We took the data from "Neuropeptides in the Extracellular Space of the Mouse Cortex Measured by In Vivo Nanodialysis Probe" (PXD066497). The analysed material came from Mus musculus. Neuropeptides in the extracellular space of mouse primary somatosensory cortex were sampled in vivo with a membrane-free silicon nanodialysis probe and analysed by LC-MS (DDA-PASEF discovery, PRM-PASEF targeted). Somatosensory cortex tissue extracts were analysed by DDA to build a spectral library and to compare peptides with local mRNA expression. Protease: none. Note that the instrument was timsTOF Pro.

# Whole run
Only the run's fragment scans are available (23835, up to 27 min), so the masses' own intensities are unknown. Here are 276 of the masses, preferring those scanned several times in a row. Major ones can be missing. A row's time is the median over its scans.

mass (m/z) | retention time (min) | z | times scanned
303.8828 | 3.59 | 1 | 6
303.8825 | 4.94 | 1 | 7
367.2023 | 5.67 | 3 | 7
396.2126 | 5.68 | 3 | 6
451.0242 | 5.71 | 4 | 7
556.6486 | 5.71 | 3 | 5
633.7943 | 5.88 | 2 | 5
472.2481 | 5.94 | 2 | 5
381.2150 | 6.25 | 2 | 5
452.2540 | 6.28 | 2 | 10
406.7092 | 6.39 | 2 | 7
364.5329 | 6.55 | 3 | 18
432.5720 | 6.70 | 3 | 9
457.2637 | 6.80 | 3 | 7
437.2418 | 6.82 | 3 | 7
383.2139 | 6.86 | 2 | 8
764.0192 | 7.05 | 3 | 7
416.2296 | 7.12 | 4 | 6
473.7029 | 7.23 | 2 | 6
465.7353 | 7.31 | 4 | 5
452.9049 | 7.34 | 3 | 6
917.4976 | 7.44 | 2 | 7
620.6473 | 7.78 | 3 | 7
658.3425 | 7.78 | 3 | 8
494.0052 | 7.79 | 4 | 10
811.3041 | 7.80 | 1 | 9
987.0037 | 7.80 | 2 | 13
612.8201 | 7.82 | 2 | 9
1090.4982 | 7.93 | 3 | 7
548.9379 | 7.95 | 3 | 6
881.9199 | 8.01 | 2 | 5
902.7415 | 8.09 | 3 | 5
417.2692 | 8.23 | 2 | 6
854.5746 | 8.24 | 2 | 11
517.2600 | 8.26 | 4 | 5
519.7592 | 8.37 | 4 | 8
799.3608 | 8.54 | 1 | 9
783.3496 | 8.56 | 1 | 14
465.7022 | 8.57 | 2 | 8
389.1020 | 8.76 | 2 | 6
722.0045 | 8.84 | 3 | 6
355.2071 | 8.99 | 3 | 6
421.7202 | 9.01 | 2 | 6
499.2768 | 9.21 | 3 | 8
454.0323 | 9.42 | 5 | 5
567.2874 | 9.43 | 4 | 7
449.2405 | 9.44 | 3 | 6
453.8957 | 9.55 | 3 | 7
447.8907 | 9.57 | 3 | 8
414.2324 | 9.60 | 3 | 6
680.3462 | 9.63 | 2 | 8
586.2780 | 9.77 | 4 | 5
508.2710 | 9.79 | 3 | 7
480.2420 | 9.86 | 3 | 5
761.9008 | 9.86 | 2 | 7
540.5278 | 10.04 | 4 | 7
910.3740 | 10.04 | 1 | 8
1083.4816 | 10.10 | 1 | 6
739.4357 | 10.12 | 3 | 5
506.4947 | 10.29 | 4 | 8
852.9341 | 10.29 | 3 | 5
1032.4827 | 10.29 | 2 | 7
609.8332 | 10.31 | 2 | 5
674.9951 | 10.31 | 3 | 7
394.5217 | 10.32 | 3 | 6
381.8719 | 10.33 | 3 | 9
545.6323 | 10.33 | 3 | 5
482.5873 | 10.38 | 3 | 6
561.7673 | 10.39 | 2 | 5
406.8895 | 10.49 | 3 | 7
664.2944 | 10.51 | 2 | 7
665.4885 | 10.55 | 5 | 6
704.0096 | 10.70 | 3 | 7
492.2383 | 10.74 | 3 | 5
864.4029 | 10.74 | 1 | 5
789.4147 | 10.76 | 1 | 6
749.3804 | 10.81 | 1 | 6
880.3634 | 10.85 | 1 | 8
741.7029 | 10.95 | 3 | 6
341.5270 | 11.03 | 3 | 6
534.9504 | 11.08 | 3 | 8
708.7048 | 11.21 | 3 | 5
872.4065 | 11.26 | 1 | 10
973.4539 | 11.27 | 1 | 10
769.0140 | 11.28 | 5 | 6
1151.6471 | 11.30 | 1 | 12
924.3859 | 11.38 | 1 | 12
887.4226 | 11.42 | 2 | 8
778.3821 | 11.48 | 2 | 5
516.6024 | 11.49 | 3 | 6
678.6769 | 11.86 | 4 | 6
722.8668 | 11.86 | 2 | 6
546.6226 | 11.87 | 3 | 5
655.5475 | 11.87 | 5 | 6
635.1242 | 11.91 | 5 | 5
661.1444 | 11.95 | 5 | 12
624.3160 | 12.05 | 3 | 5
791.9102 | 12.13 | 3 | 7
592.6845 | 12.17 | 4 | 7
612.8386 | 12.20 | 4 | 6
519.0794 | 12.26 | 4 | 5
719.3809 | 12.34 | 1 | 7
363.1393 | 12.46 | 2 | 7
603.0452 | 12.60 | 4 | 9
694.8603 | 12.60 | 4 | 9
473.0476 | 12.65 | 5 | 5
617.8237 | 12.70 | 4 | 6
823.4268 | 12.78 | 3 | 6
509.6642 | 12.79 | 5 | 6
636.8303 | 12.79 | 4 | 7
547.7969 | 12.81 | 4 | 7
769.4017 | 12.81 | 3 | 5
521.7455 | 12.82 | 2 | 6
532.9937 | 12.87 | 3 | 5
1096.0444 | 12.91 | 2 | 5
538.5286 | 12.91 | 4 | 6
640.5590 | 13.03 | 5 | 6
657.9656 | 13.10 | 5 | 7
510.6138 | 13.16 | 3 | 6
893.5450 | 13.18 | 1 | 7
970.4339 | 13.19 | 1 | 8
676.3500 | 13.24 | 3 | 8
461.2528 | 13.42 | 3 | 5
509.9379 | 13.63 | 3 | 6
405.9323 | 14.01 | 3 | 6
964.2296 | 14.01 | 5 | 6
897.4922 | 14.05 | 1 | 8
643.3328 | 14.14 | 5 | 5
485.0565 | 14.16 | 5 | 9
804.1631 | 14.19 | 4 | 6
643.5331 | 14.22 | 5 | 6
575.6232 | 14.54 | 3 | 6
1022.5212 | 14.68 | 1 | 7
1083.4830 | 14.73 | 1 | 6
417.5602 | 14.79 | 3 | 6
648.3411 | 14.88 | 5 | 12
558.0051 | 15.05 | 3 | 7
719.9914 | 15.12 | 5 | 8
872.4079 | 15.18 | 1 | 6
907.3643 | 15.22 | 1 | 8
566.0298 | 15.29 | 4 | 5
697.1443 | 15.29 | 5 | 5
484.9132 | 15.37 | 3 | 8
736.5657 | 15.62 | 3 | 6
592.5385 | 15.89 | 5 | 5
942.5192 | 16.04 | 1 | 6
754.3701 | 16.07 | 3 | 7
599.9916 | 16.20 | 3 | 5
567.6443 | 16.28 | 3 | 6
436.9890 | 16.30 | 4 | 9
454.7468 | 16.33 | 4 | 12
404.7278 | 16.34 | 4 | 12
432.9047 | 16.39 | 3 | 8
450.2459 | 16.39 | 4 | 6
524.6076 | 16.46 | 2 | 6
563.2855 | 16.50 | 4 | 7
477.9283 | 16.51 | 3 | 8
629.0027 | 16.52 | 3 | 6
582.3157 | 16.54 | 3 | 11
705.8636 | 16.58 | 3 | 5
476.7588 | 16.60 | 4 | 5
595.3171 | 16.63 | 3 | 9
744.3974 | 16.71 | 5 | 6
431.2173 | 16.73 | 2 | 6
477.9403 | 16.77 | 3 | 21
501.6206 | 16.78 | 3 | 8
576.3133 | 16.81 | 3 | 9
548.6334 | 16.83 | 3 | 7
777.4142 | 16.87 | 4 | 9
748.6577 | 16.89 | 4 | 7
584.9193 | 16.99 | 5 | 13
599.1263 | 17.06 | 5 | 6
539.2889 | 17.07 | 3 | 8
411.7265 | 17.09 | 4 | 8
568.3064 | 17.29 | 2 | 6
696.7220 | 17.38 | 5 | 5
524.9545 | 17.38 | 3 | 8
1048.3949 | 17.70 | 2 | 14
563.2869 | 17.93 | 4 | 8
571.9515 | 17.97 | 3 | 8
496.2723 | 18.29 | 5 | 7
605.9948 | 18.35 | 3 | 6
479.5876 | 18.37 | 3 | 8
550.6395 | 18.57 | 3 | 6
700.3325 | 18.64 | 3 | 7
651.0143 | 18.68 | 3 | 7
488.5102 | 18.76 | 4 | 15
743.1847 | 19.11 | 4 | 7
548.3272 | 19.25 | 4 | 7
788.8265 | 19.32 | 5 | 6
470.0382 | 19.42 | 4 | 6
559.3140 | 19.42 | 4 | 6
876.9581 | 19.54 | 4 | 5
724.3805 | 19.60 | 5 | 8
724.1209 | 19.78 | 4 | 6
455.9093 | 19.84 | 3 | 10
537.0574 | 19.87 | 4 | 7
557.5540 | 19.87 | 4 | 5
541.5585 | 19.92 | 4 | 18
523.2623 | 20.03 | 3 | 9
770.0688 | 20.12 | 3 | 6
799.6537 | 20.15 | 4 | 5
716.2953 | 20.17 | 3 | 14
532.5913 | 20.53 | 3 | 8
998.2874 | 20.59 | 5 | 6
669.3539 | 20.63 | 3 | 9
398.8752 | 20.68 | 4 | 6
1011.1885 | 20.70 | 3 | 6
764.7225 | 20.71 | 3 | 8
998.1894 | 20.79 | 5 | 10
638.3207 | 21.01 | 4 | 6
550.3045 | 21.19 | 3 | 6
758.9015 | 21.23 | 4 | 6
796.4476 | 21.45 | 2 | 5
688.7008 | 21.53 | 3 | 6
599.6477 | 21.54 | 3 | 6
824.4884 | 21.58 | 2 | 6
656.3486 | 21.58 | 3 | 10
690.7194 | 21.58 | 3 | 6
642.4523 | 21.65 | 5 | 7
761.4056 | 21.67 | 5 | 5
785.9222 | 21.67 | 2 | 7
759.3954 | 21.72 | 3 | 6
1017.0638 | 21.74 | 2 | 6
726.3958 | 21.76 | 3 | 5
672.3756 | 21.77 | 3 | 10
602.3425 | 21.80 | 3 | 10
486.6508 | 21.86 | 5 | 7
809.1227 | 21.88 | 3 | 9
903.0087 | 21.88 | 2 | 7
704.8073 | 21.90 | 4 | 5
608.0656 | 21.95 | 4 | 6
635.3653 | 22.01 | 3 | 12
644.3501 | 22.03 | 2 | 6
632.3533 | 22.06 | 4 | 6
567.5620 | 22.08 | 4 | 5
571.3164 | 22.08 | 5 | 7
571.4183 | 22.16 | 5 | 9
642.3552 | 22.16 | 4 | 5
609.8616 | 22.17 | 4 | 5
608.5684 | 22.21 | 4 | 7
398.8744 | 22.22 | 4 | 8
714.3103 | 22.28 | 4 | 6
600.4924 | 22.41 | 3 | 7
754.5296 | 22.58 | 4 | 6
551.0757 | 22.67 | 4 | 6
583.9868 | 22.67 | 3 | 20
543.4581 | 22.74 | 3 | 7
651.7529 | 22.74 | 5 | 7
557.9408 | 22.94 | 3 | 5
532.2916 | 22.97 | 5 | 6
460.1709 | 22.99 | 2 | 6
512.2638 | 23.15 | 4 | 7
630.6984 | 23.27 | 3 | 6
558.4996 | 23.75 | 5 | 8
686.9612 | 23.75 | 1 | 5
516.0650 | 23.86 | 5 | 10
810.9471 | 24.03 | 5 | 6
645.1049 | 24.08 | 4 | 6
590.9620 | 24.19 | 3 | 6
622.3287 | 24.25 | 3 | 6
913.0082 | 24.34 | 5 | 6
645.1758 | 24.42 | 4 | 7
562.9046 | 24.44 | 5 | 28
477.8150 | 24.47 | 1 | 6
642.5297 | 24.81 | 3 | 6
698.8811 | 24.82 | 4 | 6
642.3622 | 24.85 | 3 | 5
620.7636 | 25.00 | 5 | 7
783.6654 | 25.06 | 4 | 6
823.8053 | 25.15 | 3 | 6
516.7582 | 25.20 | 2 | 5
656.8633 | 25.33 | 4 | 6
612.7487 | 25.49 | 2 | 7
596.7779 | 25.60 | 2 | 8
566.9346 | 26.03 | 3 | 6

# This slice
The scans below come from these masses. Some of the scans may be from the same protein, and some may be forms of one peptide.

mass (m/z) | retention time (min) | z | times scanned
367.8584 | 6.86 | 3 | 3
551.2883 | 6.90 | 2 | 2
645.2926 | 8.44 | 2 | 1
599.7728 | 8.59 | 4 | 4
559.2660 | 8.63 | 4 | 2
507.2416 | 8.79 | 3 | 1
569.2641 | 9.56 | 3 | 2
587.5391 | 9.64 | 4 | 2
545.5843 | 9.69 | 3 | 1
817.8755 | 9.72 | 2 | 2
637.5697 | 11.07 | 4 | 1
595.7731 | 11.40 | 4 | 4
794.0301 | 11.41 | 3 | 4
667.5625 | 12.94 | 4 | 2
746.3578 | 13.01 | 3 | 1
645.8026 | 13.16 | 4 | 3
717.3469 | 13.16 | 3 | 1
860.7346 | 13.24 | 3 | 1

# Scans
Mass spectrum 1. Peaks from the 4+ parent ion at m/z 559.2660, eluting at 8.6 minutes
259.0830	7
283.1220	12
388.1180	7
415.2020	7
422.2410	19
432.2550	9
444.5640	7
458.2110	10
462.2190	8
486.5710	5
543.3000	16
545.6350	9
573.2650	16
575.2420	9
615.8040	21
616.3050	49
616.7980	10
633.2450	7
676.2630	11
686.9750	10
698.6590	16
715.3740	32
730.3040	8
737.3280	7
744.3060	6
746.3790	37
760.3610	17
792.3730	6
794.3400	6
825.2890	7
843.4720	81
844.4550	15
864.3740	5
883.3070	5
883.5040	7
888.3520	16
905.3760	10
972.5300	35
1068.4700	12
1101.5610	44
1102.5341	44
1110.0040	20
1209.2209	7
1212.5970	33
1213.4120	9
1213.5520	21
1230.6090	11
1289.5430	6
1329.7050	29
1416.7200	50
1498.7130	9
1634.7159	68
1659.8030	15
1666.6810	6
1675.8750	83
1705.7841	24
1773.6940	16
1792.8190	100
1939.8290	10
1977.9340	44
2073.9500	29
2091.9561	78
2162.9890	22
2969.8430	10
Assigned peaks: 432.2550 is y3 +REK; 843.4720 is y6 +PWK; 422.2410 is y6^2+; 972.5300 is y7 +E; 1101.5610 is y8 +E; 1230.6090 is y9 +E; 615.8040 is y9^2+; 1329.7050 is y10 +V; 1416.7200 is y11 +S; 760.3610 is y12^2+ +C; 1634.7159 is y13 +D; 1705.7841 is y14 +A; 1792.8190 is y15 +S; 1977.9340 is y17 +GK; 2091.9561 is y18 +N; 2162.9890 is y19 +A; 905.3760 is b10; 1212.5970 is y9-18; 2073.9500 is y18-18; 888.3520 is b10-17
Rank 1: AANGKSADCSVEEEPWKREK (near certain, 99%)

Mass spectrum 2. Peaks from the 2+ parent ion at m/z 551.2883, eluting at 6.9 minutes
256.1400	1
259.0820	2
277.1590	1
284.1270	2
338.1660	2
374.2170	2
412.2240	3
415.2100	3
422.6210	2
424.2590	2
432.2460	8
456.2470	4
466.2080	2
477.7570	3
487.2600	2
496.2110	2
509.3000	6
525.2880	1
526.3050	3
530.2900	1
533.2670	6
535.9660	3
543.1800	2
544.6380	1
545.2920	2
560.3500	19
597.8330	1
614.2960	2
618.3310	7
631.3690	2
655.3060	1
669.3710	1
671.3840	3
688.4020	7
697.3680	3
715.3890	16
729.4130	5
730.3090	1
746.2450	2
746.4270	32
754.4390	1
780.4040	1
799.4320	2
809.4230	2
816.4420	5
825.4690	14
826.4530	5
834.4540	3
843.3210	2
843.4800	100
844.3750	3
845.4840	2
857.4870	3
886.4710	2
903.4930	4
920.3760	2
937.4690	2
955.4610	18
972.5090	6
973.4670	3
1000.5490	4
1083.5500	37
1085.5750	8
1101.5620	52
Assigned peaks: 560.3500 is y4; 746.4270 is y5 +W; 843.4800 is y6 +P; 955.4610 is b7; 825.4690 is y6-18; 826.4530 is y6-17; 477.7570 is y7-18^2+; 1101.5620 is precursor
Rank 1: EEPWKREK (near certain, 99%)

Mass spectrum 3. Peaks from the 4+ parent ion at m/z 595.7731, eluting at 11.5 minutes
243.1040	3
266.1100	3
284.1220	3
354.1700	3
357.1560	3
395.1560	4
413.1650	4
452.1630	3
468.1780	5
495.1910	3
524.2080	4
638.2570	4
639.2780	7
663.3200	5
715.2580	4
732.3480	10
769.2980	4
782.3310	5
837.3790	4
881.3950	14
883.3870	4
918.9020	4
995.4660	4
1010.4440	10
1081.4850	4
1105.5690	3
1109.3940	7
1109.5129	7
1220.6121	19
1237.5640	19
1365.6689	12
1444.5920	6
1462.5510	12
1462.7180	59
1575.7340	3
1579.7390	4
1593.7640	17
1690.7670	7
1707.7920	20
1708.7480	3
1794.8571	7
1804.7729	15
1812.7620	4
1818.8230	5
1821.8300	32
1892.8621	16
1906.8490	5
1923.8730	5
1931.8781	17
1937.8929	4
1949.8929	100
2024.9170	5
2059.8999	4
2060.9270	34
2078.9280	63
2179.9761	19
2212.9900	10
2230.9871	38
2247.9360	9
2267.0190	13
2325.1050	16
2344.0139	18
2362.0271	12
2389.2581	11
Assigned peaks: 243.1040 is y2 +SH; 495.1910 is y4 +HD; 782.3310 is y6 +RM; 881.3950 is y7 +V; 1010.4440 is y8 +E; 1109.5129 is y9 +V; 1237.5640 is y10 +Q; 1365.6689 is y11 +K; 1462.7180 is y12 +P; 1593.7640 is y13 +M; 1707.7920 is y14 +N; 1821.8300 is y15 +N; 1892.8621 is y16 +A; 1949.8929 is y17 +G; 2078.9280 is y18 +E; 2179.9761 is y19 +T; 2267.0190 is y20 +S; 1575.7340 is y13-18; 1690.7670 is y14-17; 1931.8781 is y17-18; 2060.9270 is y18-18; 1081.4850 is y19-18^2+; 284.1220 is b3-18; 413.1650 is b4-18; 769.2980 is b8-18
Rank 1: (+42.01)-ASTEGANNMPKQVEVRMHDSH (near certain, 99%)

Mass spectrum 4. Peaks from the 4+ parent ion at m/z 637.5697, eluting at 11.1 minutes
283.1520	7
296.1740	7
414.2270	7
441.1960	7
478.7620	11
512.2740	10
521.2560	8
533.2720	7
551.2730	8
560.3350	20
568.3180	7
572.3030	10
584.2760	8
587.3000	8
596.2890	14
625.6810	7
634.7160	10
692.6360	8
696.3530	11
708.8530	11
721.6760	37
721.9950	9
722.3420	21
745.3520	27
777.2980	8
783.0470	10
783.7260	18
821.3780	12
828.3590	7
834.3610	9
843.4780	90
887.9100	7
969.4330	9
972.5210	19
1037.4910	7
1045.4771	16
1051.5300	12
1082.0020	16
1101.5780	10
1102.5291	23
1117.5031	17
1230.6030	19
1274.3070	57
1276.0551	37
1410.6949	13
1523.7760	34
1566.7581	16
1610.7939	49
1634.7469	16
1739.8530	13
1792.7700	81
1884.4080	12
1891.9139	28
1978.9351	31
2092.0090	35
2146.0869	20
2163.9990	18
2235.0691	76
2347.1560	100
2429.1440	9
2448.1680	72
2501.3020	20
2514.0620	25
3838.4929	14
Against scan 1, the neutral mass is about 313.21 Da heavier. Recurring here: that scan's y6, y7, y8, y9 and y13.
Assigned peaks: 843.4780 is y6; 972.5210 is y7 +E; 1101.5780 is y8 +E; 1230.6030 is y9 +E; 708.8530 is y11^2+ +SV; 1634.7469 is y13 +DC; 2092.0090 is y18; 1082.0020 is y19^2+ +A; 721.6760 is y19^3+; 745.3520 is y20^3+ +A; 2347.1560 is y21 +L; 783.0470 is y21^3+; 2448.1680 is y22 +T; 887.9100 is y15-18^2+; 1037.4910 is y18-18^2+
Rank 1: VTLAANGKSADCSVEEEPWKREK (near certain, 99%)

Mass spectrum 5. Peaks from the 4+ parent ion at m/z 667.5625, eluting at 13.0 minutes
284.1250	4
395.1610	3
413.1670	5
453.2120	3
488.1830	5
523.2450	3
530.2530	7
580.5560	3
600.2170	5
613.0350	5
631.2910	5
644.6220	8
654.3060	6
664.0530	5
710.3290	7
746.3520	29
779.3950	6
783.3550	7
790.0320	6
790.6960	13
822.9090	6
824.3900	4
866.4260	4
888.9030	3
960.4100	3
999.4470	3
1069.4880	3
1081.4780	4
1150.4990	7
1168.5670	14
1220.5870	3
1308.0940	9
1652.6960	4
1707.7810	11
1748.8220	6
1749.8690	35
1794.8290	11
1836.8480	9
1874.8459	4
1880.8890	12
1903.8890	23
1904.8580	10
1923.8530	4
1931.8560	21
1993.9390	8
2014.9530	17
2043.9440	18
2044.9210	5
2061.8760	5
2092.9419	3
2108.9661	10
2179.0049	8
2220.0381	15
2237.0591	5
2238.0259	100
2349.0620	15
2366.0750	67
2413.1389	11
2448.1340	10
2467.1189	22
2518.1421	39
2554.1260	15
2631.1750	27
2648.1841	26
Compared with scan 3, the neutral mass is about 287.16 Da heavier. Moved by the same mass: that scan's y2 to 530.2530 (y5 here), y6 to 1069.4880 (y9 here), y7 to 1168.5670 (y10 here), y12 to 1749.8690 (y15 here), y13 to 1880.8890 (y16 here).
Assigned peaks: 530.2530 is y5; 1069.4880 is y9; 1168.5670 is y10 +V; 1749.8690 is y15; 1880.8890 is y16 +M; 2108.9661 is y18 +NN; 2237.0591 is y20 +GA; 746.3520 is y20^3+; 2366.0750 is y21 +E; 2467.1189 is y22 +T; 2554.1260 is y23 +S; 866.4260 is y15-18^2+; 2220.0381 is y20-17; 2349.0620 is y21-17; 284.1250 is b3-18; 413.1670 is b4-18
Rank 1: (+42.01)-ASTEGANNMPKQVEVRMHDSHLSS (very likely, 90%)

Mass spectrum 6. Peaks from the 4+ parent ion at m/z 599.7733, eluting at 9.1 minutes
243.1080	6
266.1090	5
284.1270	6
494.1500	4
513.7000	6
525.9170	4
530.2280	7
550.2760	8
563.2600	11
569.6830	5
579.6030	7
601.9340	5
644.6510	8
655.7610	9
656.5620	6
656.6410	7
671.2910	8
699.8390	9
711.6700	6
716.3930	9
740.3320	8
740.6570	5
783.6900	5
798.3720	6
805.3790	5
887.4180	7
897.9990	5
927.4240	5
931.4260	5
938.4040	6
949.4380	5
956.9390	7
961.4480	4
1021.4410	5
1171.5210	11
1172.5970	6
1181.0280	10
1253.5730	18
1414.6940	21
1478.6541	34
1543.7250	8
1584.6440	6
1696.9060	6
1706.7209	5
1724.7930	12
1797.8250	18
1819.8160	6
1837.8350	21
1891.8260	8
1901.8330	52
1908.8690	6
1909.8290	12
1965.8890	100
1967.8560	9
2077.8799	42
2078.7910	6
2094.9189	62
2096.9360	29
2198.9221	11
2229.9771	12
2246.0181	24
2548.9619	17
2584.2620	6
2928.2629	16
Against scan 3, this peptide measures about 16.00 Da heavier. Recurring here: scan 3's y2. Moved by the same mass: scan 3's y10 to 1253.5730, y15 to 1837.8350, y16 to 1908.8690, y17 to 1965.8890, y18 to 2094.9189.
Assigned peaks: 243.1080 is y2 +SH; 563.2600 is y9^2+; 1253.5730 is y10 +Q; 805.3790 is y13^2+ +MPK; 1837.8350 is y15 +NN; 1908.8690 is y16 +A; 1965.8890 is y17 +G; 2094.9189 is y18 +E; 1819.8160 is y15-18; 1891.8260 is y16-17; 284.1270 is b3-18
Rank 1: (+42.01)-ASTEGANNMPKQVEVRM(+15.99)HDSH (very likely, 90%)

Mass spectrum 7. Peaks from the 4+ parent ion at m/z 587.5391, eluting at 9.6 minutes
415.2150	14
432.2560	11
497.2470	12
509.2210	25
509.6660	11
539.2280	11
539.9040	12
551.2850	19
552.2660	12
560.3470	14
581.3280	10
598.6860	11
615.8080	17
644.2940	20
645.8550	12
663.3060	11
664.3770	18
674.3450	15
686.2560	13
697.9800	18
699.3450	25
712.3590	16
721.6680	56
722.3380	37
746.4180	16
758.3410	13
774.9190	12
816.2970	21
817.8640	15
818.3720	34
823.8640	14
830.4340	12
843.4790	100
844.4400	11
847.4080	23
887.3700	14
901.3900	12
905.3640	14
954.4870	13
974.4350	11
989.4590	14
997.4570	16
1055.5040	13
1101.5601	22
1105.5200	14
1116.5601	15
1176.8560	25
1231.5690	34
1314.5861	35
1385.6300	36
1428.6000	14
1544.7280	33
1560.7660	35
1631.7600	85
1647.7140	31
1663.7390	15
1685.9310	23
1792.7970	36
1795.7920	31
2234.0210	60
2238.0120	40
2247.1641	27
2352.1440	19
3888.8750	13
Against scan 1, the neutral mass is about 113.09 Da heavier. The peaks in common include scan 1's y3, y6, y8, y9^2+ and y15.
Assigned peaks: 432.2560 is y3 +REK; 560.3470 is y4 +K; 746.4180 is y5 +W; 843.4790 is y6 +P; 1101.5601 is y8 +EE; 551.2850 is y8^2+; 615.8080 is y9^2+ +E; 817.8640 is y13^2+; 1792.7970 is y15 +SA; 989.4590 is y17^2+ +GK; 697.9800 is y18^3+ +N; 721.6680 is y19^3+ +A; 2234.0210 is y20 +A
Rank 1: LAANGKSADCSVEEEPWKREK (near certain, 99%)

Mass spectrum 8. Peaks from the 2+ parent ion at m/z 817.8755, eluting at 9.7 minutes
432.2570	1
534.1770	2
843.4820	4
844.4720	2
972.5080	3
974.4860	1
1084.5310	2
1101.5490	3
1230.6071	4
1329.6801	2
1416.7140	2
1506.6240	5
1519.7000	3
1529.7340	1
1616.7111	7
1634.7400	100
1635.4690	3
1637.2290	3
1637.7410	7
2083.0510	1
Relative to scan 1, the neutral mass is about 599.30 Da lighter. The peaks in common include scan 1's y3, y6, y7, y8, y9, y10 and y11.
Assigned peaks: 432.2570 is y3 +REK; 843.4820 is y6 +PWK; 972.5080 is y7 +E; 1101.5490 is y8 +E; 1230.6071 is y9 +E; 1329.6801 is y10 +V; 1416.7140 is y11 +S; 1519.7000 is y12 +C; 534.1770 is b5; 1084.5310 is y8-17; 1634.7400 is precursor
Rank 1: DCSVEEEPWKREK (near certain, 99%)

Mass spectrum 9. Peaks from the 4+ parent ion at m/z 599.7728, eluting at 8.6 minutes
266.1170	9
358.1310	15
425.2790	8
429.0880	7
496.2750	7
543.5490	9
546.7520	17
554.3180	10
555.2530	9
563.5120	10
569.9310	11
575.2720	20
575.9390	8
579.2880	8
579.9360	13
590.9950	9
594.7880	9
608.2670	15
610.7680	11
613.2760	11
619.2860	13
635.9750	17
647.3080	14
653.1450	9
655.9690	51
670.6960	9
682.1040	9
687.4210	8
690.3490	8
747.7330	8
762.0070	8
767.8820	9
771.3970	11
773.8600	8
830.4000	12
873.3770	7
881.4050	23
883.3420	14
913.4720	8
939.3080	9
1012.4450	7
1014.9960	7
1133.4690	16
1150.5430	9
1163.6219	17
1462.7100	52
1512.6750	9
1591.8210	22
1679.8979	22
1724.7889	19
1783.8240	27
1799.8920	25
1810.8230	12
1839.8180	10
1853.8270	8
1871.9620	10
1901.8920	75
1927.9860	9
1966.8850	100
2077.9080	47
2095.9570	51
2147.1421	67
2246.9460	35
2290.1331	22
Assigned peaks: 358.1310 is y3 +DSH; 881.4050 is y7; 555.2530 is y9^2+ +VE; 619.2860 is y10^2+ +Q; 1462.7100 is y12 +PK; 575.2720 is y14^3+ +NM(+15.99); 613.2760 is y15^3+ +N; 655.9690 is y17^3+ +GA; 1901.8920 is b17; 546.7520 is y9-17^2+; 610.7680 is y10-17^2+; 2077.9080 is y18-17
Rank 1: (+42.01)-ASTEGANNM(+15.99)PKQVEVRMHDSH (very likely, 90%)

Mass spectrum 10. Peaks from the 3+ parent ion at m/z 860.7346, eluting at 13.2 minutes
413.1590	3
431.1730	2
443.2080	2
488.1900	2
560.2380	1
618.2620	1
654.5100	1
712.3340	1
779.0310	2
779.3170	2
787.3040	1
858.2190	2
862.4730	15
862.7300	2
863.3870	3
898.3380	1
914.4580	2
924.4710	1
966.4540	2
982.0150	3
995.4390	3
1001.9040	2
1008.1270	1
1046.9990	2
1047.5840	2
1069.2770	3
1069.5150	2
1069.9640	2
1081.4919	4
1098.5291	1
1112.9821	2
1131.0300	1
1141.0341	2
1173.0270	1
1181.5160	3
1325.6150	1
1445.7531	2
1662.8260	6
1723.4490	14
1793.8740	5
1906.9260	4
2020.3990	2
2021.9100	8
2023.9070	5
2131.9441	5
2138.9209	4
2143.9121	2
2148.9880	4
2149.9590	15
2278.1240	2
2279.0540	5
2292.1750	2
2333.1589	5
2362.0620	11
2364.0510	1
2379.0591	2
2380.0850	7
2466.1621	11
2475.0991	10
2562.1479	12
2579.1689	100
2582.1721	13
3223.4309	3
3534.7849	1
Relative to scan 5, the neutral mass is about 87.04 Da lighter. Moved by the same mass: scan 5's y15 to 1662.8260 (y14 here), y16 to 1793.8740 (y15 here), y18 to 2021.9100 (y17 here), y21 to 2279.0540 (y20 here), y22 to 2380.0850 (y21 here).
Assigned peaks: 1081.4919 is y9; 1662.8260 is y14; 1793.8740 is y15 +M; 2021.9100 is y17 +NN; 1046.9990 is y18^2+ +A; 2279.0540 is y20 +EG; 2380.0850 is y21 +T; 431.1730 is b4; 488.1900 is b5 +G; 787.3040 is b8 +ANN; 1112.9821 is b20^2+; 2362.0620 is b21 +H; 1181.5160 is b21^2+; 2475.0991 is b22 +L; 1131.0300 is y20-18^2+; 413.1590 is b4-18; 1173.0270 is b21-17^2+
Rank 1: (+42.01)-ASTEGANNMPKQVEVRMHDSHLS (very likely, 90%)

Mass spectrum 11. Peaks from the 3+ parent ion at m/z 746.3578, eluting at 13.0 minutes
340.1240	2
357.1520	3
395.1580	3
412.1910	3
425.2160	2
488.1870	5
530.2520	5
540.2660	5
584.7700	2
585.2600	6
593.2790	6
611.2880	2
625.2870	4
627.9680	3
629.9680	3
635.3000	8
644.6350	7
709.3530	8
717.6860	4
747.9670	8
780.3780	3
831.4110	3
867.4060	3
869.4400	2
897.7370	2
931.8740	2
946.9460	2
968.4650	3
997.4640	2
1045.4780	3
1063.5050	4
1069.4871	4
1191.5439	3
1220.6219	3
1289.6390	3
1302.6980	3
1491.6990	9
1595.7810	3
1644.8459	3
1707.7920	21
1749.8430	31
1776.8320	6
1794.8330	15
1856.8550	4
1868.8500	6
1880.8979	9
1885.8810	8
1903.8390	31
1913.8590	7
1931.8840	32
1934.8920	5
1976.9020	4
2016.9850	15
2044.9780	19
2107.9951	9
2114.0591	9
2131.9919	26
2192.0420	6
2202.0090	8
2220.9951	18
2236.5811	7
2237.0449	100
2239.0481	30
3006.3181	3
Compared with scan 5, this peptide measures about 430.17 Da lighter. Shared peaks include that scan's y5, y9, y15 and y16.
Assigned peaks: 530.2520 is y5; 1069.4871 is y9; 584.7700 is y10^2+ +V; 1749.8430 is y15; 1880.8979 is y16 +M; 357.1520 is b4; 488.1870 is b5 +M; 1707.7920 is b15; 1794.8330 is b16 +S; 1931.8840 is b17 +H; 2044.9780 is b18 +L; 2131.9919 is b19 +S; 425.2160 is y4-18; 1976.9020 is y17-18; 340.1240 is b4-17; 412.1910 is b8-18^2+; 1776.8320 is b16-18; 1913.8590 is b17-18; 2237.0449 is precursor
Rank 1: GANNMPKQVEVRMHDSHLSS (very likely, 90%)

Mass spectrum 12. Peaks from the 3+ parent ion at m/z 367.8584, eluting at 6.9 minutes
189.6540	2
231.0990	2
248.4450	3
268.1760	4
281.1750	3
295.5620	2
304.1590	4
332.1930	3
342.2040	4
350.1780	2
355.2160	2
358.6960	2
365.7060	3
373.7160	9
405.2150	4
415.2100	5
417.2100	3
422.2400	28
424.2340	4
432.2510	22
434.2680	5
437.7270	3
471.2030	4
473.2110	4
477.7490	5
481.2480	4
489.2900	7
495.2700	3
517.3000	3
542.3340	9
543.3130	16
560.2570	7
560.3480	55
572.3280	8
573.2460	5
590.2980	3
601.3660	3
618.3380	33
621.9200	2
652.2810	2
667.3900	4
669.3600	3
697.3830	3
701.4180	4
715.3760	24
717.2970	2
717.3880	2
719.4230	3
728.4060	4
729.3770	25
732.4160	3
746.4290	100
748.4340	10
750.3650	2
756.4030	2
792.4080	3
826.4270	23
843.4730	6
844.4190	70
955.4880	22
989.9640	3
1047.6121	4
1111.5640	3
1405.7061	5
The same neutral mass as scan 2, in a different charge state and at about the same time. Shared peaks include that scan's y4, y5 and y6.
Assigned peaks: 432.2510 is y3 +REK; 560.3480 is y4 +K; 746.4290 is y5 +W; 373.7160 is y5^2+; 843.4730 is y6 +P; 422.2400 is y6^2+; 826.4270 is b6; 542.3340 is y4-18; 543.3130 is y4-17; 728.4060 is y5-18; 955.4880 is y7-17; 477.7490 is y7-18^2+; 231.0990 is a2
Rank 1: EEPWKREK (near certain, 99%)

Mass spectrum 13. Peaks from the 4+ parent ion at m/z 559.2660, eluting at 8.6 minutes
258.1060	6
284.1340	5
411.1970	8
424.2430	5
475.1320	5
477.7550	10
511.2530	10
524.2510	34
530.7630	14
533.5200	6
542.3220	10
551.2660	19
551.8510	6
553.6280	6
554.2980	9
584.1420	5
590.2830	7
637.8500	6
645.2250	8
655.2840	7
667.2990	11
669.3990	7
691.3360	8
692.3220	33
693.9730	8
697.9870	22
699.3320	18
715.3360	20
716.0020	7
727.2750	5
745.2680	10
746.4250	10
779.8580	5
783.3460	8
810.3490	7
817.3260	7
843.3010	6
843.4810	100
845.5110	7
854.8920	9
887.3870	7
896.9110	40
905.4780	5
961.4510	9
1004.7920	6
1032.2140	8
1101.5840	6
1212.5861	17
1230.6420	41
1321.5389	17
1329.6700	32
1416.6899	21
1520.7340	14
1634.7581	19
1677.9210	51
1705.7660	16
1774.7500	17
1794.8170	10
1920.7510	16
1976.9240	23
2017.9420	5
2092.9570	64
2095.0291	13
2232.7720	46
Same precursor as scan 1 and at about the same time. The peaks in common include scan 1's y6, y8, y11 and y14.
Assigned peaks: 746.4250 is y5; 843.4810 is y6 +P; 1101.5840 is y8 +EE; 1329.6700 is y10 +VE; 1416.6899 is y11 +S; 1634.7581 is y13 +DC; 1705.7660 is y14 +A; 896.9110 is y15^2+ +S; 697.9870 is y18^3+ +NGK; 715.3360 is b8; 477.7550 is y7-18^2+; 1212.5861 is y9-18; 511.2530 is b6-18
Rank 1: AANGKSADCSVEEEPWKREK (near certain, 99%)

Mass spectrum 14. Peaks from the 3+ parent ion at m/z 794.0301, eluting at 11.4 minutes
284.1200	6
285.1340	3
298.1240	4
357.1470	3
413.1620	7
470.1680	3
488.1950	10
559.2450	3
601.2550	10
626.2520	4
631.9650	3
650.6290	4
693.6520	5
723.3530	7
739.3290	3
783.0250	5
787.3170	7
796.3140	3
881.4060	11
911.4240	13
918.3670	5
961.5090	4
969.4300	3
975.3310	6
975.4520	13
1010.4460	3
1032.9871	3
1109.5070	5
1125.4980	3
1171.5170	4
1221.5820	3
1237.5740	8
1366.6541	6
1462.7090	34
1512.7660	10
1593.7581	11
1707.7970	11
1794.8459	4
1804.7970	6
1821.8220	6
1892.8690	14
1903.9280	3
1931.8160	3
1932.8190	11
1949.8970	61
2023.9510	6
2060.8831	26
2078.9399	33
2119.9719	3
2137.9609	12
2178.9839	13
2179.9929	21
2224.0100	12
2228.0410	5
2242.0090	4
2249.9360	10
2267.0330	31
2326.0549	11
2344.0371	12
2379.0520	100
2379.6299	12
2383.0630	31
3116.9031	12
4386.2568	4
The same neutral mass as scan 3, at another charge and at about the same time. The peaks in common include scan 3's y13, y14, y15, y16, y17, y18, y19 and y20.
Assigned peaks: 881.4060 is y7; 1010.4460 is y8 +E; 1109.5070 is y9 +V; 1237.5740 is y10 +Q; 1462.7090 is y12 +PK; 1593.7581 is y13 +M; 1707.7970 is y14 +N; 1821.8220 is y15 +N; 911.4240 is y15^2+; 1892.8690 is y16 +A; 1949.8970 is y17 +G; 975.4520 is y17^2+; 2078.9399 is y18 +E; 693.6520 is y18^3+; 2179.9929 is y19 +T; 2267.0330 is y20 +S; 488.1950 is b5; 787.3170 is b8 +ANN; 918.3670 is b9 +M; 2137.9609 is b19; 723.3530 is y12-17^2+; 1804.7970 is y15-17; 284.1200 is b3-18; 413.1620 is b4-18; 1125.4980 is b11-18; 2119.9719 is b19-18; 357.1470 is int GANN
Rank 1: (+42.01)-ASTEGANNMPKQVEVRMHDSH (near certain, 99%)

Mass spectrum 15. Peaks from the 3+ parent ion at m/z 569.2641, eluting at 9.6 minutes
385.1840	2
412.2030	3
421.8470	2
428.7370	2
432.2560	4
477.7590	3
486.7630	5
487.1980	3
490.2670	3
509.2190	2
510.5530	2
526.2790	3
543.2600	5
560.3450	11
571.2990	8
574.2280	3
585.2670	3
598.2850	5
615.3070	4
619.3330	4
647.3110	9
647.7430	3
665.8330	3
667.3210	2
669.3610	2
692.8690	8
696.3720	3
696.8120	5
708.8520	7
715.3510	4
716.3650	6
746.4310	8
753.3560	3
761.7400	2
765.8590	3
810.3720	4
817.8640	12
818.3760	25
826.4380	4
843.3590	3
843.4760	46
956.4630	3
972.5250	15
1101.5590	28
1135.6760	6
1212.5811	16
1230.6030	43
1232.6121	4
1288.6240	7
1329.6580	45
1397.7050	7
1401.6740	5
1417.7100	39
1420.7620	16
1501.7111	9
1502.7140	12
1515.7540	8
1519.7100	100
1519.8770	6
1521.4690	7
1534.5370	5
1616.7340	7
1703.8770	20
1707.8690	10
Against scan 8, the neutral mass is about 71.03 Da heavier. Shared peaks include scan 8's y3, y6, y7, y8, y9, y10 and y12.
Assigned peaks: 432.2560 is y3 +REK; 560.3450 is y4 +K; 746.4310 is y5 +W; 843.4760 is y6 +P; 972.5250 is y7 +E; 486.7630 is y7^2+; 1101.5590 is y8 +E; 1230.6030 is y9 +E; 1329.6580 is y10 +V; 708.8520 is y11^2+ +S; 1519.7100 is y12 +C; 817.8640 is y13^2+ +D; 826.4380 is y6-17; 477.7590 is y7-18^2+; 1212.5811 is y9-18; 1501.7111 is y12-18; 1616.7340 is y13-18; 487.1980 is int VEEE; 1502.7140 is y12-18 iso1
Rank 1: ADCSVEEEPWKREK (near certain, 99%)

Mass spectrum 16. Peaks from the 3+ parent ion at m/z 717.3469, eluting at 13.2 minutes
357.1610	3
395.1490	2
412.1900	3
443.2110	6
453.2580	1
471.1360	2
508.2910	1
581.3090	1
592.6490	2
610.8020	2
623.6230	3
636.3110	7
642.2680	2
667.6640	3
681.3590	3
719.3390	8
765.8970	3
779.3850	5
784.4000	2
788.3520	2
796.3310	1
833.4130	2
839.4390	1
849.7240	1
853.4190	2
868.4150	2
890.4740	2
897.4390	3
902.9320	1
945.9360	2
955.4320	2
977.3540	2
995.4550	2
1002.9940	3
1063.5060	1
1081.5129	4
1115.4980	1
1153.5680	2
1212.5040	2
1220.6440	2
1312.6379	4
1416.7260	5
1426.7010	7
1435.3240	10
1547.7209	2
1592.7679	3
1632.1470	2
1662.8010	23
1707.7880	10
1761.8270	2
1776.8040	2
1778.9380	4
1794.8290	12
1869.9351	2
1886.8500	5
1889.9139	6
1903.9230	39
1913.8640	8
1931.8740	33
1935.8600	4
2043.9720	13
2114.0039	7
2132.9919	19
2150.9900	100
Compared with scan 11, this peptide measures about 87.03 Da lighter. The peaks in common include scan 11's b15, b16 and b17. Shifted by that mass: that scan's y15 to 1662.8010 (y14 here).
Assigned peaks: 1081.5129 is y9; 719.3390 is y12^2+ +QVE; 1662.8010 is y14 +PK; 897.4390 is y15^2+ +M; 1592.7679 is b14; 1707.7880 is b15 +D; 1794.8290 is b16 +S; 1931.8740 is b17 +H; 1063.5060 is y9-18; 1889.9139 is y16-18; 945.9360 is y16-17^2+; 412.1900 is b8-18^2+; 1776.8040 is b16-18; 1913.8640 is b17-18
Rank 1: GANNMPKQVEVRMHDSHLS (very likely, 90%)

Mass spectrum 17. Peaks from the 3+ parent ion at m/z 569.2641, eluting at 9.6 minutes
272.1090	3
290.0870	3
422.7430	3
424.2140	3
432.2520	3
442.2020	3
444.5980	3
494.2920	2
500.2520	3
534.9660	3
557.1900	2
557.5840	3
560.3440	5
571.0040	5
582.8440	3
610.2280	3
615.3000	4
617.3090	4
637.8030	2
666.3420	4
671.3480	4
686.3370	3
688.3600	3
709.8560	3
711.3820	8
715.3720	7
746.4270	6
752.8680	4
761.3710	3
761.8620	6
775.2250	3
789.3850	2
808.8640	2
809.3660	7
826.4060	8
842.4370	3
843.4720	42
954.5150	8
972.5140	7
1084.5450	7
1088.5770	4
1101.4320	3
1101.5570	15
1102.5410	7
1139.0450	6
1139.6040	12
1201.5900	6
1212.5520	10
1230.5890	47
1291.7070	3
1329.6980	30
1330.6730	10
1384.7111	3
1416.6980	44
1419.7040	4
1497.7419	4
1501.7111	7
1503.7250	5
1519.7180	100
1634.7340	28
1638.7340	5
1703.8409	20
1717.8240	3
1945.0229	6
The same precursor as scan 15 and at about the same time. Recurring here: that scan's y3, y4, y5, y6, y7, y8, y9 and y12.
Assigned peaks: 432.2520 is y3 +REK; 560.3440 is y4 +K; 746.4270 is y5 +W; 843.4720 is y6 +P; 972.5140 is y7 +E; 1101.5570 is y8 +E; 1230.5890 is y9 +E; 1416.6980 is y11 +SV; 1519.7180 is y12 +C; 1634.7340 is y13 +D; 954.5150 is y7-18; 1084.5450 is y8-17; 1501.7111 is y12-18; 808.8640 is y13-18^2+; 809.3660 is y13-17^2+
Rank 1: ADCSVEEEPWKREK (near certain, 99%)

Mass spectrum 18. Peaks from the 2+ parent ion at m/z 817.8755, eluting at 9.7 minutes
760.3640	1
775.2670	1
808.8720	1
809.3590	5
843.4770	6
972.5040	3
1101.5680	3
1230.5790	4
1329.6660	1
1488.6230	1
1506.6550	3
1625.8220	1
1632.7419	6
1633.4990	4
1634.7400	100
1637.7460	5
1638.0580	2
The same precursor as scan 8 and at about the same time. The peaks in common include scan 8's y6, y7, y8 and y10.
Assigned peaks: 843.4770 is y6; 972.5040 is y7 +E; 1101.5680 is y8 +E; 1230.5790 is y9 +E; 1329.6660 is y10 +V; 760.3640 is y12^2+ +CS; 1488.6230 is b12; 808.8720 is precursor-18^2+; 809.3590 is precursor-17^2+; 1634.7400 is precursor
Rank 1: DCSVEEEPWKREK (very likely, 90%)

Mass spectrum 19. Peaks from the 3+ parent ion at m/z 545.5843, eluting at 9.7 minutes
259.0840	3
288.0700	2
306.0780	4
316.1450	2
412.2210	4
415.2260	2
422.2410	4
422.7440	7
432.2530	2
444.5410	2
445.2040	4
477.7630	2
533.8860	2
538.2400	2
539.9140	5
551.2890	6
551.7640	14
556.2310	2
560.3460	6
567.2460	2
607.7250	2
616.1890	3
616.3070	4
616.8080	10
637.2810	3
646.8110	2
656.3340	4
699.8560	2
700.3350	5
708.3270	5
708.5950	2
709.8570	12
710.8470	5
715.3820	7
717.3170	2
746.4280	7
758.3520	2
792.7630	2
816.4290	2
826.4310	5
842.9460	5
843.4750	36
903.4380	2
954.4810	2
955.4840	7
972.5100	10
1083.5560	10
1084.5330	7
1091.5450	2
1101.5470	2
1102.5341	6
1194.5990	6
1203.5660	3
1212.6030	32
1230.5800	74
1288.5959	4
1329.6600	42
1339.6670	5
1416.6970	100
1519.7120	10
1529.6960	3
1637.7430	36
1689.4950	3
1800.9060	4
Same neutral mass as scan 8, at another charge and at about the same time. Shared peaks include scan 8's y3, y6, y7, y8, y9, y10, y11 and y12.
Assigned peaks: 432.2530 is y3 +REK; 560.3460 is y4 +K; 746.4280 is y5 +W; 843.4750 is y6 +P; 422.2410 is y6^2+; 972.5100 is y7 +E; 1101.5470 is y8 +E; 551.2890 is y8^2+; 1230.5800 is y9 +E; 1329.6600 is y10 +V; 1416.6970 is y11 +S; 1519.7120 is y12 +C; 306.0780 is b3 +DCS; 415.2260 is y3-17; 955.4840 is y7-17; 477.7630 is y7-18^2+; 1083.5560 is y8-18; 1084.5330 is y8-17; 1212.6030 is y9-18; 656.3340 is y10-18^2+; 699.8560 is y11-18^2+; 700.3350 is y11-17^2+; 288.0700 is b3-18; 539.9140 is precursor-17^3+; 316.1450 is int SVE
Rank 1: DCSVEEEPWKREK (near certain, 99%)

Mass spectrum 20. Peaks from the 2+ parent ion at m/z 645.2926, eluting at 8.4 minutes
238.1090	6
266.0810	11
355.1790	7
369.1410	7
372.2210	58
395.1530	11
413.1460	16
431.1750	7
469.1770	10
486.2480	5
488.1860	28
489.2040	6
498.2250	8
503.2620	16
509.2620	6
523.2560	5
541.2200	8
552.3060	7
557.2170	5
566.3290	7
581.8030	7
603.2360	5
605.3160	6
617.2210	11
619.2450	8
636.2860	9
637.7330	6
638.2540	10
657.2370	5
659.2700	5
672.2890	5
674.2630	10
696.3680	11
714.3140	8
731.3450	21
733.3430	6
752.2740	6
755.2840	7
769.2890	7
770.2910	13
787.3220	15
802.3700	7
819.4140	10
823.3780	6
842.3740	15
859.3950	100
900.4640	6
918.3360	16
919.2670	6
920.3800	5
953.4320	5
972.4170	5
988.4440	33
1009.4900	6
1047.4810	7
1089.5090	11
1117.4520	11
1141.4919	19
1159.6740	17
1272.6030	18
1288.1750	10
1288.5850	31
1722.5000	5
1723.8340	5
Against scan 3, the neutral mass is about 1090.49 Da lighter. Moved by the same mass: that scan's y12 to 372.2210 (y3 here), y13 to 503.2620 (y4 here), y15 to 731.3450 (y6 here), y17 to 859.3950 (y8 here), y18 to 988.4440 (y9 here).
Assigned peaks: 372.2210 is y3 +PKQ; 503.2620 is y4 +M; 731.3450 is y6 +NN; 859.3950 is y8 +GA; 988.4440 is y9 +E; 431.1750 is b4; 787.3220 is b8; 714.3140 is y6-17; 842.3740 is y8-17; 541.2200 is b6-18; 770.2910 is b8-17; 636.2860 is precursor-18^2+
Rank 1: (+42.01)-ASTEGANNMPKQ (near certain, 99%)

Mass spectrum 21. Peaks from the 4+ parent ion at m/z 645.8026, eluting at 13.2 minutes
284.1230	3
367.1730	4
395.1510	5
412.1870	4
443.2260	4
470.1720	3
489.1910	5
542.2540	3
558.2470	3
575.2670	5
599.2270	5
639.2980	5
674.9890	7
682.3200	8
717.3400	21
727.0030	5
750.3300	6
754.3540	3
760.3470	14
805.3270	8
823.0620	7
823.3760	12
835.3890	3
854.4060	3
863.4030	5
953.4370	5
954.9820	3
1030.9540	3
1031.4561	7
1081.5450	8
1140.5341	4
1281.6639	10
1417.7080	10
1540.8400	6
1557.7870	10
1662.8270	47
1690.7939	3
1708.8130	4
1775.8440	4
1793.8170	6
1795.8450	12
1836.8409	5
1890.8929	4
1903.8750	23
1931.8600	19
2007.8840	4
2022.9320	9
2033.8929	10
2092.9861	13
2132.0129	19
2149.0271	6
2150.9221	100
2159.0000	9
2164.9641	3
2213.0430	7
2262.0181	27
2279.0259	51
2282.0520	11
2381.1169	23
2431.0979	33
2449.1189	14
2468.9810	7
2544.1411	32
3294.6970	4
Relative to scan 5, the neutral mass is about 87.04 Da lighter. Moved by the same mass, divided by the ion's charge: scan 5's y15 to 1662.8270 (y14 here), y20^3+ to 717.3400 (y19^3+ here), y21 to 2279.0259 (y20 here).
Assigned peaks: 443.2260 is y4; 558.2470 is y5 +D; 1662.8270 is y14; 2092.9861 is y18; 717.3400 is y19^3+ +G; 2279.0259 is y20 +E; 760.3470 is y20^3+; 823.0620 is y22^3+ +ST; 750.3300 is b14^2+; 2022.9320 is b18; 674.9890 is b18^3+; 1775.8440 is y15-18; 1890.8929 is y16-17; 2132.0129 is y19-18; 2262.0181 is y20-17; 2449.1189 is y22-18; 284.1230 is b3-18
Rank 1: (+42.01)-ASTEGANNMPKQVEVRMHDSHLS (very likely, 90%)

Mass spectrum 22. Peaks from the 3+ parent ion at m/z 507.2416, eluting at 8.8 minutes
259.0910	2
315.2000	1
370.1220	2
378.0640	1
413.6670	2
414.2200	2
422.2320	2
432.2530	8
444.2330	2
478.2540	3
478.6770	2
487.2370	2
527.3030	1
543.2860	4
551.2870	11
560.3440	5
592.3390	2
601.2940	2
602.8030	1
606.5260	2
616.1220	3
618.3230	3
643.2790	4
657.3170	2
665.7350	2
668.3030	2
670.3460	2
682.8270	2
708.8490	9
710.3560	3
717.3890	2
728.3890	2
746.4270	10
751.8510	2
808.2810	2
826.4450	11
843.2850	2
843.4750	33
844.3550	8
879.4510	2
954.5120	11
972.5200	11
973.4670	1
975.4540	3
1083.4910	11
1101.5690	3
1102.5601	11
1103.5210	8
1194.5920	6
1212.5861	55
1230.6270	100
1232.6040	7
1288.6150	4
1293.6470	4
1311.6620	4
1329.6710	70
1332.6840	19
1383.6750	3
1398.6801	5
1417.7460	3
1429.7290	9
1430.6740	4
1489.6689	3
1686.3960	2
Compared with scan 19, the neutral mass is about 115.03 Da lighter. Shared peaks include scan 19's y3, y4, y5, y6, y7, y8, y8^2+ and y10.
Assigned peaks: 432.2530 is y3 +REK; 560.3440 is y4 +K; 746.4270 is y5 +W; 843.4750 is y6 +P; 972.5200 is y7 +E; 1101.5690 is y8 +E; 551.2870 is y8^2+; 1230.6270 is y9 +E; 1329.6710 is y10 +V; 708.8490 is y11^2+ +S; 826.4450 is y6-17; 954.5120 is y7-18; 478.2540 is y7-17^2+; 1212.5861 is y9-18; 1311.6620 is y10-18; 1398.6801 is y11-18; 259.0910 is int EE
Rank 1: CSVEEEPWKREK (near certain, 99%)

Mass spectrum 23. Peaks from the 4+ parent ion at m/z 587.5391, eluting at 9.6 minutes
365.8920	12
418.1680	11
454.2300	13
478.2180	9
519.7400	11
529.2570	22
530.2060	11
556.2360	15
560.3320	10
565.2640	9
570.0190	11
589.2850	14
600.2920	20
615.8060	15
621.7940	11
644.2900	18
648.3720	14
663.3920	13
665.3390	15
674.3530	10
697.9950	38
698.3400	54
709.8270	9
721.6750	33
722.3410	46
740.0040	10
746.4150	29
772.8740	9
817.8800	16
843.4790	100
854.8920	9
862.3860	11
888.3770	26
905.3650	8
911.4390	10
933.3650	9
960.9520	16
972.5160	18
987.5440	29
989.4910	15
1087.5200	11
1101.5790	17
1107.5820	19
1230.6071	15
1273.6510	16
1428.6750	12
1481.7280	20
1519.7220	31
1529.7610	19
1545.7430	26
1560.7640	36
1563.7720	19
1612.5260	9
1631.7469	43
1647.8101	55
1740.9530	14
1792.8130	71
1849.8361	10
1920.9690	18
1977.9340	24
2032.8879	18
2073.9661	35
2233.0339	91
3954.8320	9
Same precursor as scan 7 and at about the same time. Recurring here: scan 7's y6, y8, y9^2+, y13^2+, y15, y18^3+ and y19^3+.
Assigned peaks: 843.4790 is y6; 972.5160 is y7 +E; 1101.5790 is y8 +E; 1230.6071 is y9 +E; 615.8060 is y9^2+; 665.3390 is y10^2+ +V; 1519.7220 is y12 +CS; 817.8800 is y13^2+ +D; 1792.8130 is y15 +SA; 960.9520 is y16^2+ +K; 1977.9340 is y17 +G; 697.9950 is y18^3+ +N; 721.6750 is y19^3+ +A; 2073.9661 is y18-18
Rank 1: LAANGKSADCSVEEEPWKREK (near certain, 99%)

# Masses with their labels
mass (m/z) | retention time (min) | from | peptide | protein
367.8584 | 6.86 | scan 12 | EEPWKREK | Slc1a2
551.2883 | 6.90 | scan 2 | EEPWKREK | Slc1a2
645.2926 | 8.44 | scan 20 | (+42.01)-ASTEGANNMPKQ | Slc1a2
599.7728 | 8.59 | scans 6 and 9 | (+42.01)-ASTEGANNM(+15.99)PKQVEVRMHDSH | Slc1a2
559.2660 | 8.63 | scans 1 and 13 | AANGKSADCSVEEEPWKREK | Slc1a2
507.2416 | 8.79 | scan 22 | CSVEEEPWKREK | Slc1a2
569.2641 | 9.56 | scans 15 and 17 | ADCSVEEEPWKREK | Slc1a2
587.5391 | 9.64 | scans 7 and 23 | LAANGKSADCSVEEEPWKREK | Slc1a2
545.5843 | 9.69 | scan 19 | DCSVEEEPWKREK | Slc1a2
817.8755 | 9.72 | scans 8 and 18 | DCSVEEEPWKREK | Slc1a2
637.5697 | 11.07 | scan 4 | VTLAANGKSADCSVEEEPWKREK | Slc1a2
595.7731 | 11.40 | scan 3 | (+42.01)-ASTEGANNMPKQVEVRMHDSH | Slc1a2
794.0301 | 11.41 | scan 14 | (+42.01)-ASTEGANNMPKQVEVRMHDSH | Slc1a2
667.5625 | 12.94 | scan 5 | (+42.01)-ASTEGANNMPKQVEVRMHDSHLSS | Slc1a2
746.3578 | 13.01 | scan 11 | GANNMPKQVEVRMHDSHLSS | Slc1a2
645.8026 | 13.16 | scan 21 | (+42.01)-ASTEGANNMPKQVEVRMHDSHLS | Slc1a2
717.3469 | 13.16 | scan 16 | GANNMPKQVEVRMHDSHLS | Slc1a2
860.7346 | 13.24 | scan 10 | (+42.01)-ASTEGANNMPKQVEVRMHDSHLS | Slc1a2

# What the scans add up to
- Scans 1, 2, 3, 4, 5, 6, 7, 8, 9, 10, 11, 12, 13, 14, 15, 16, 17, 18, 19, 20, 21, 22 and 23: 13 peptides of Excitatory amino acid transporter 2 (Slc1a2, P43006). These scans cover residues 2-25 and 550-572 of its 572 residues.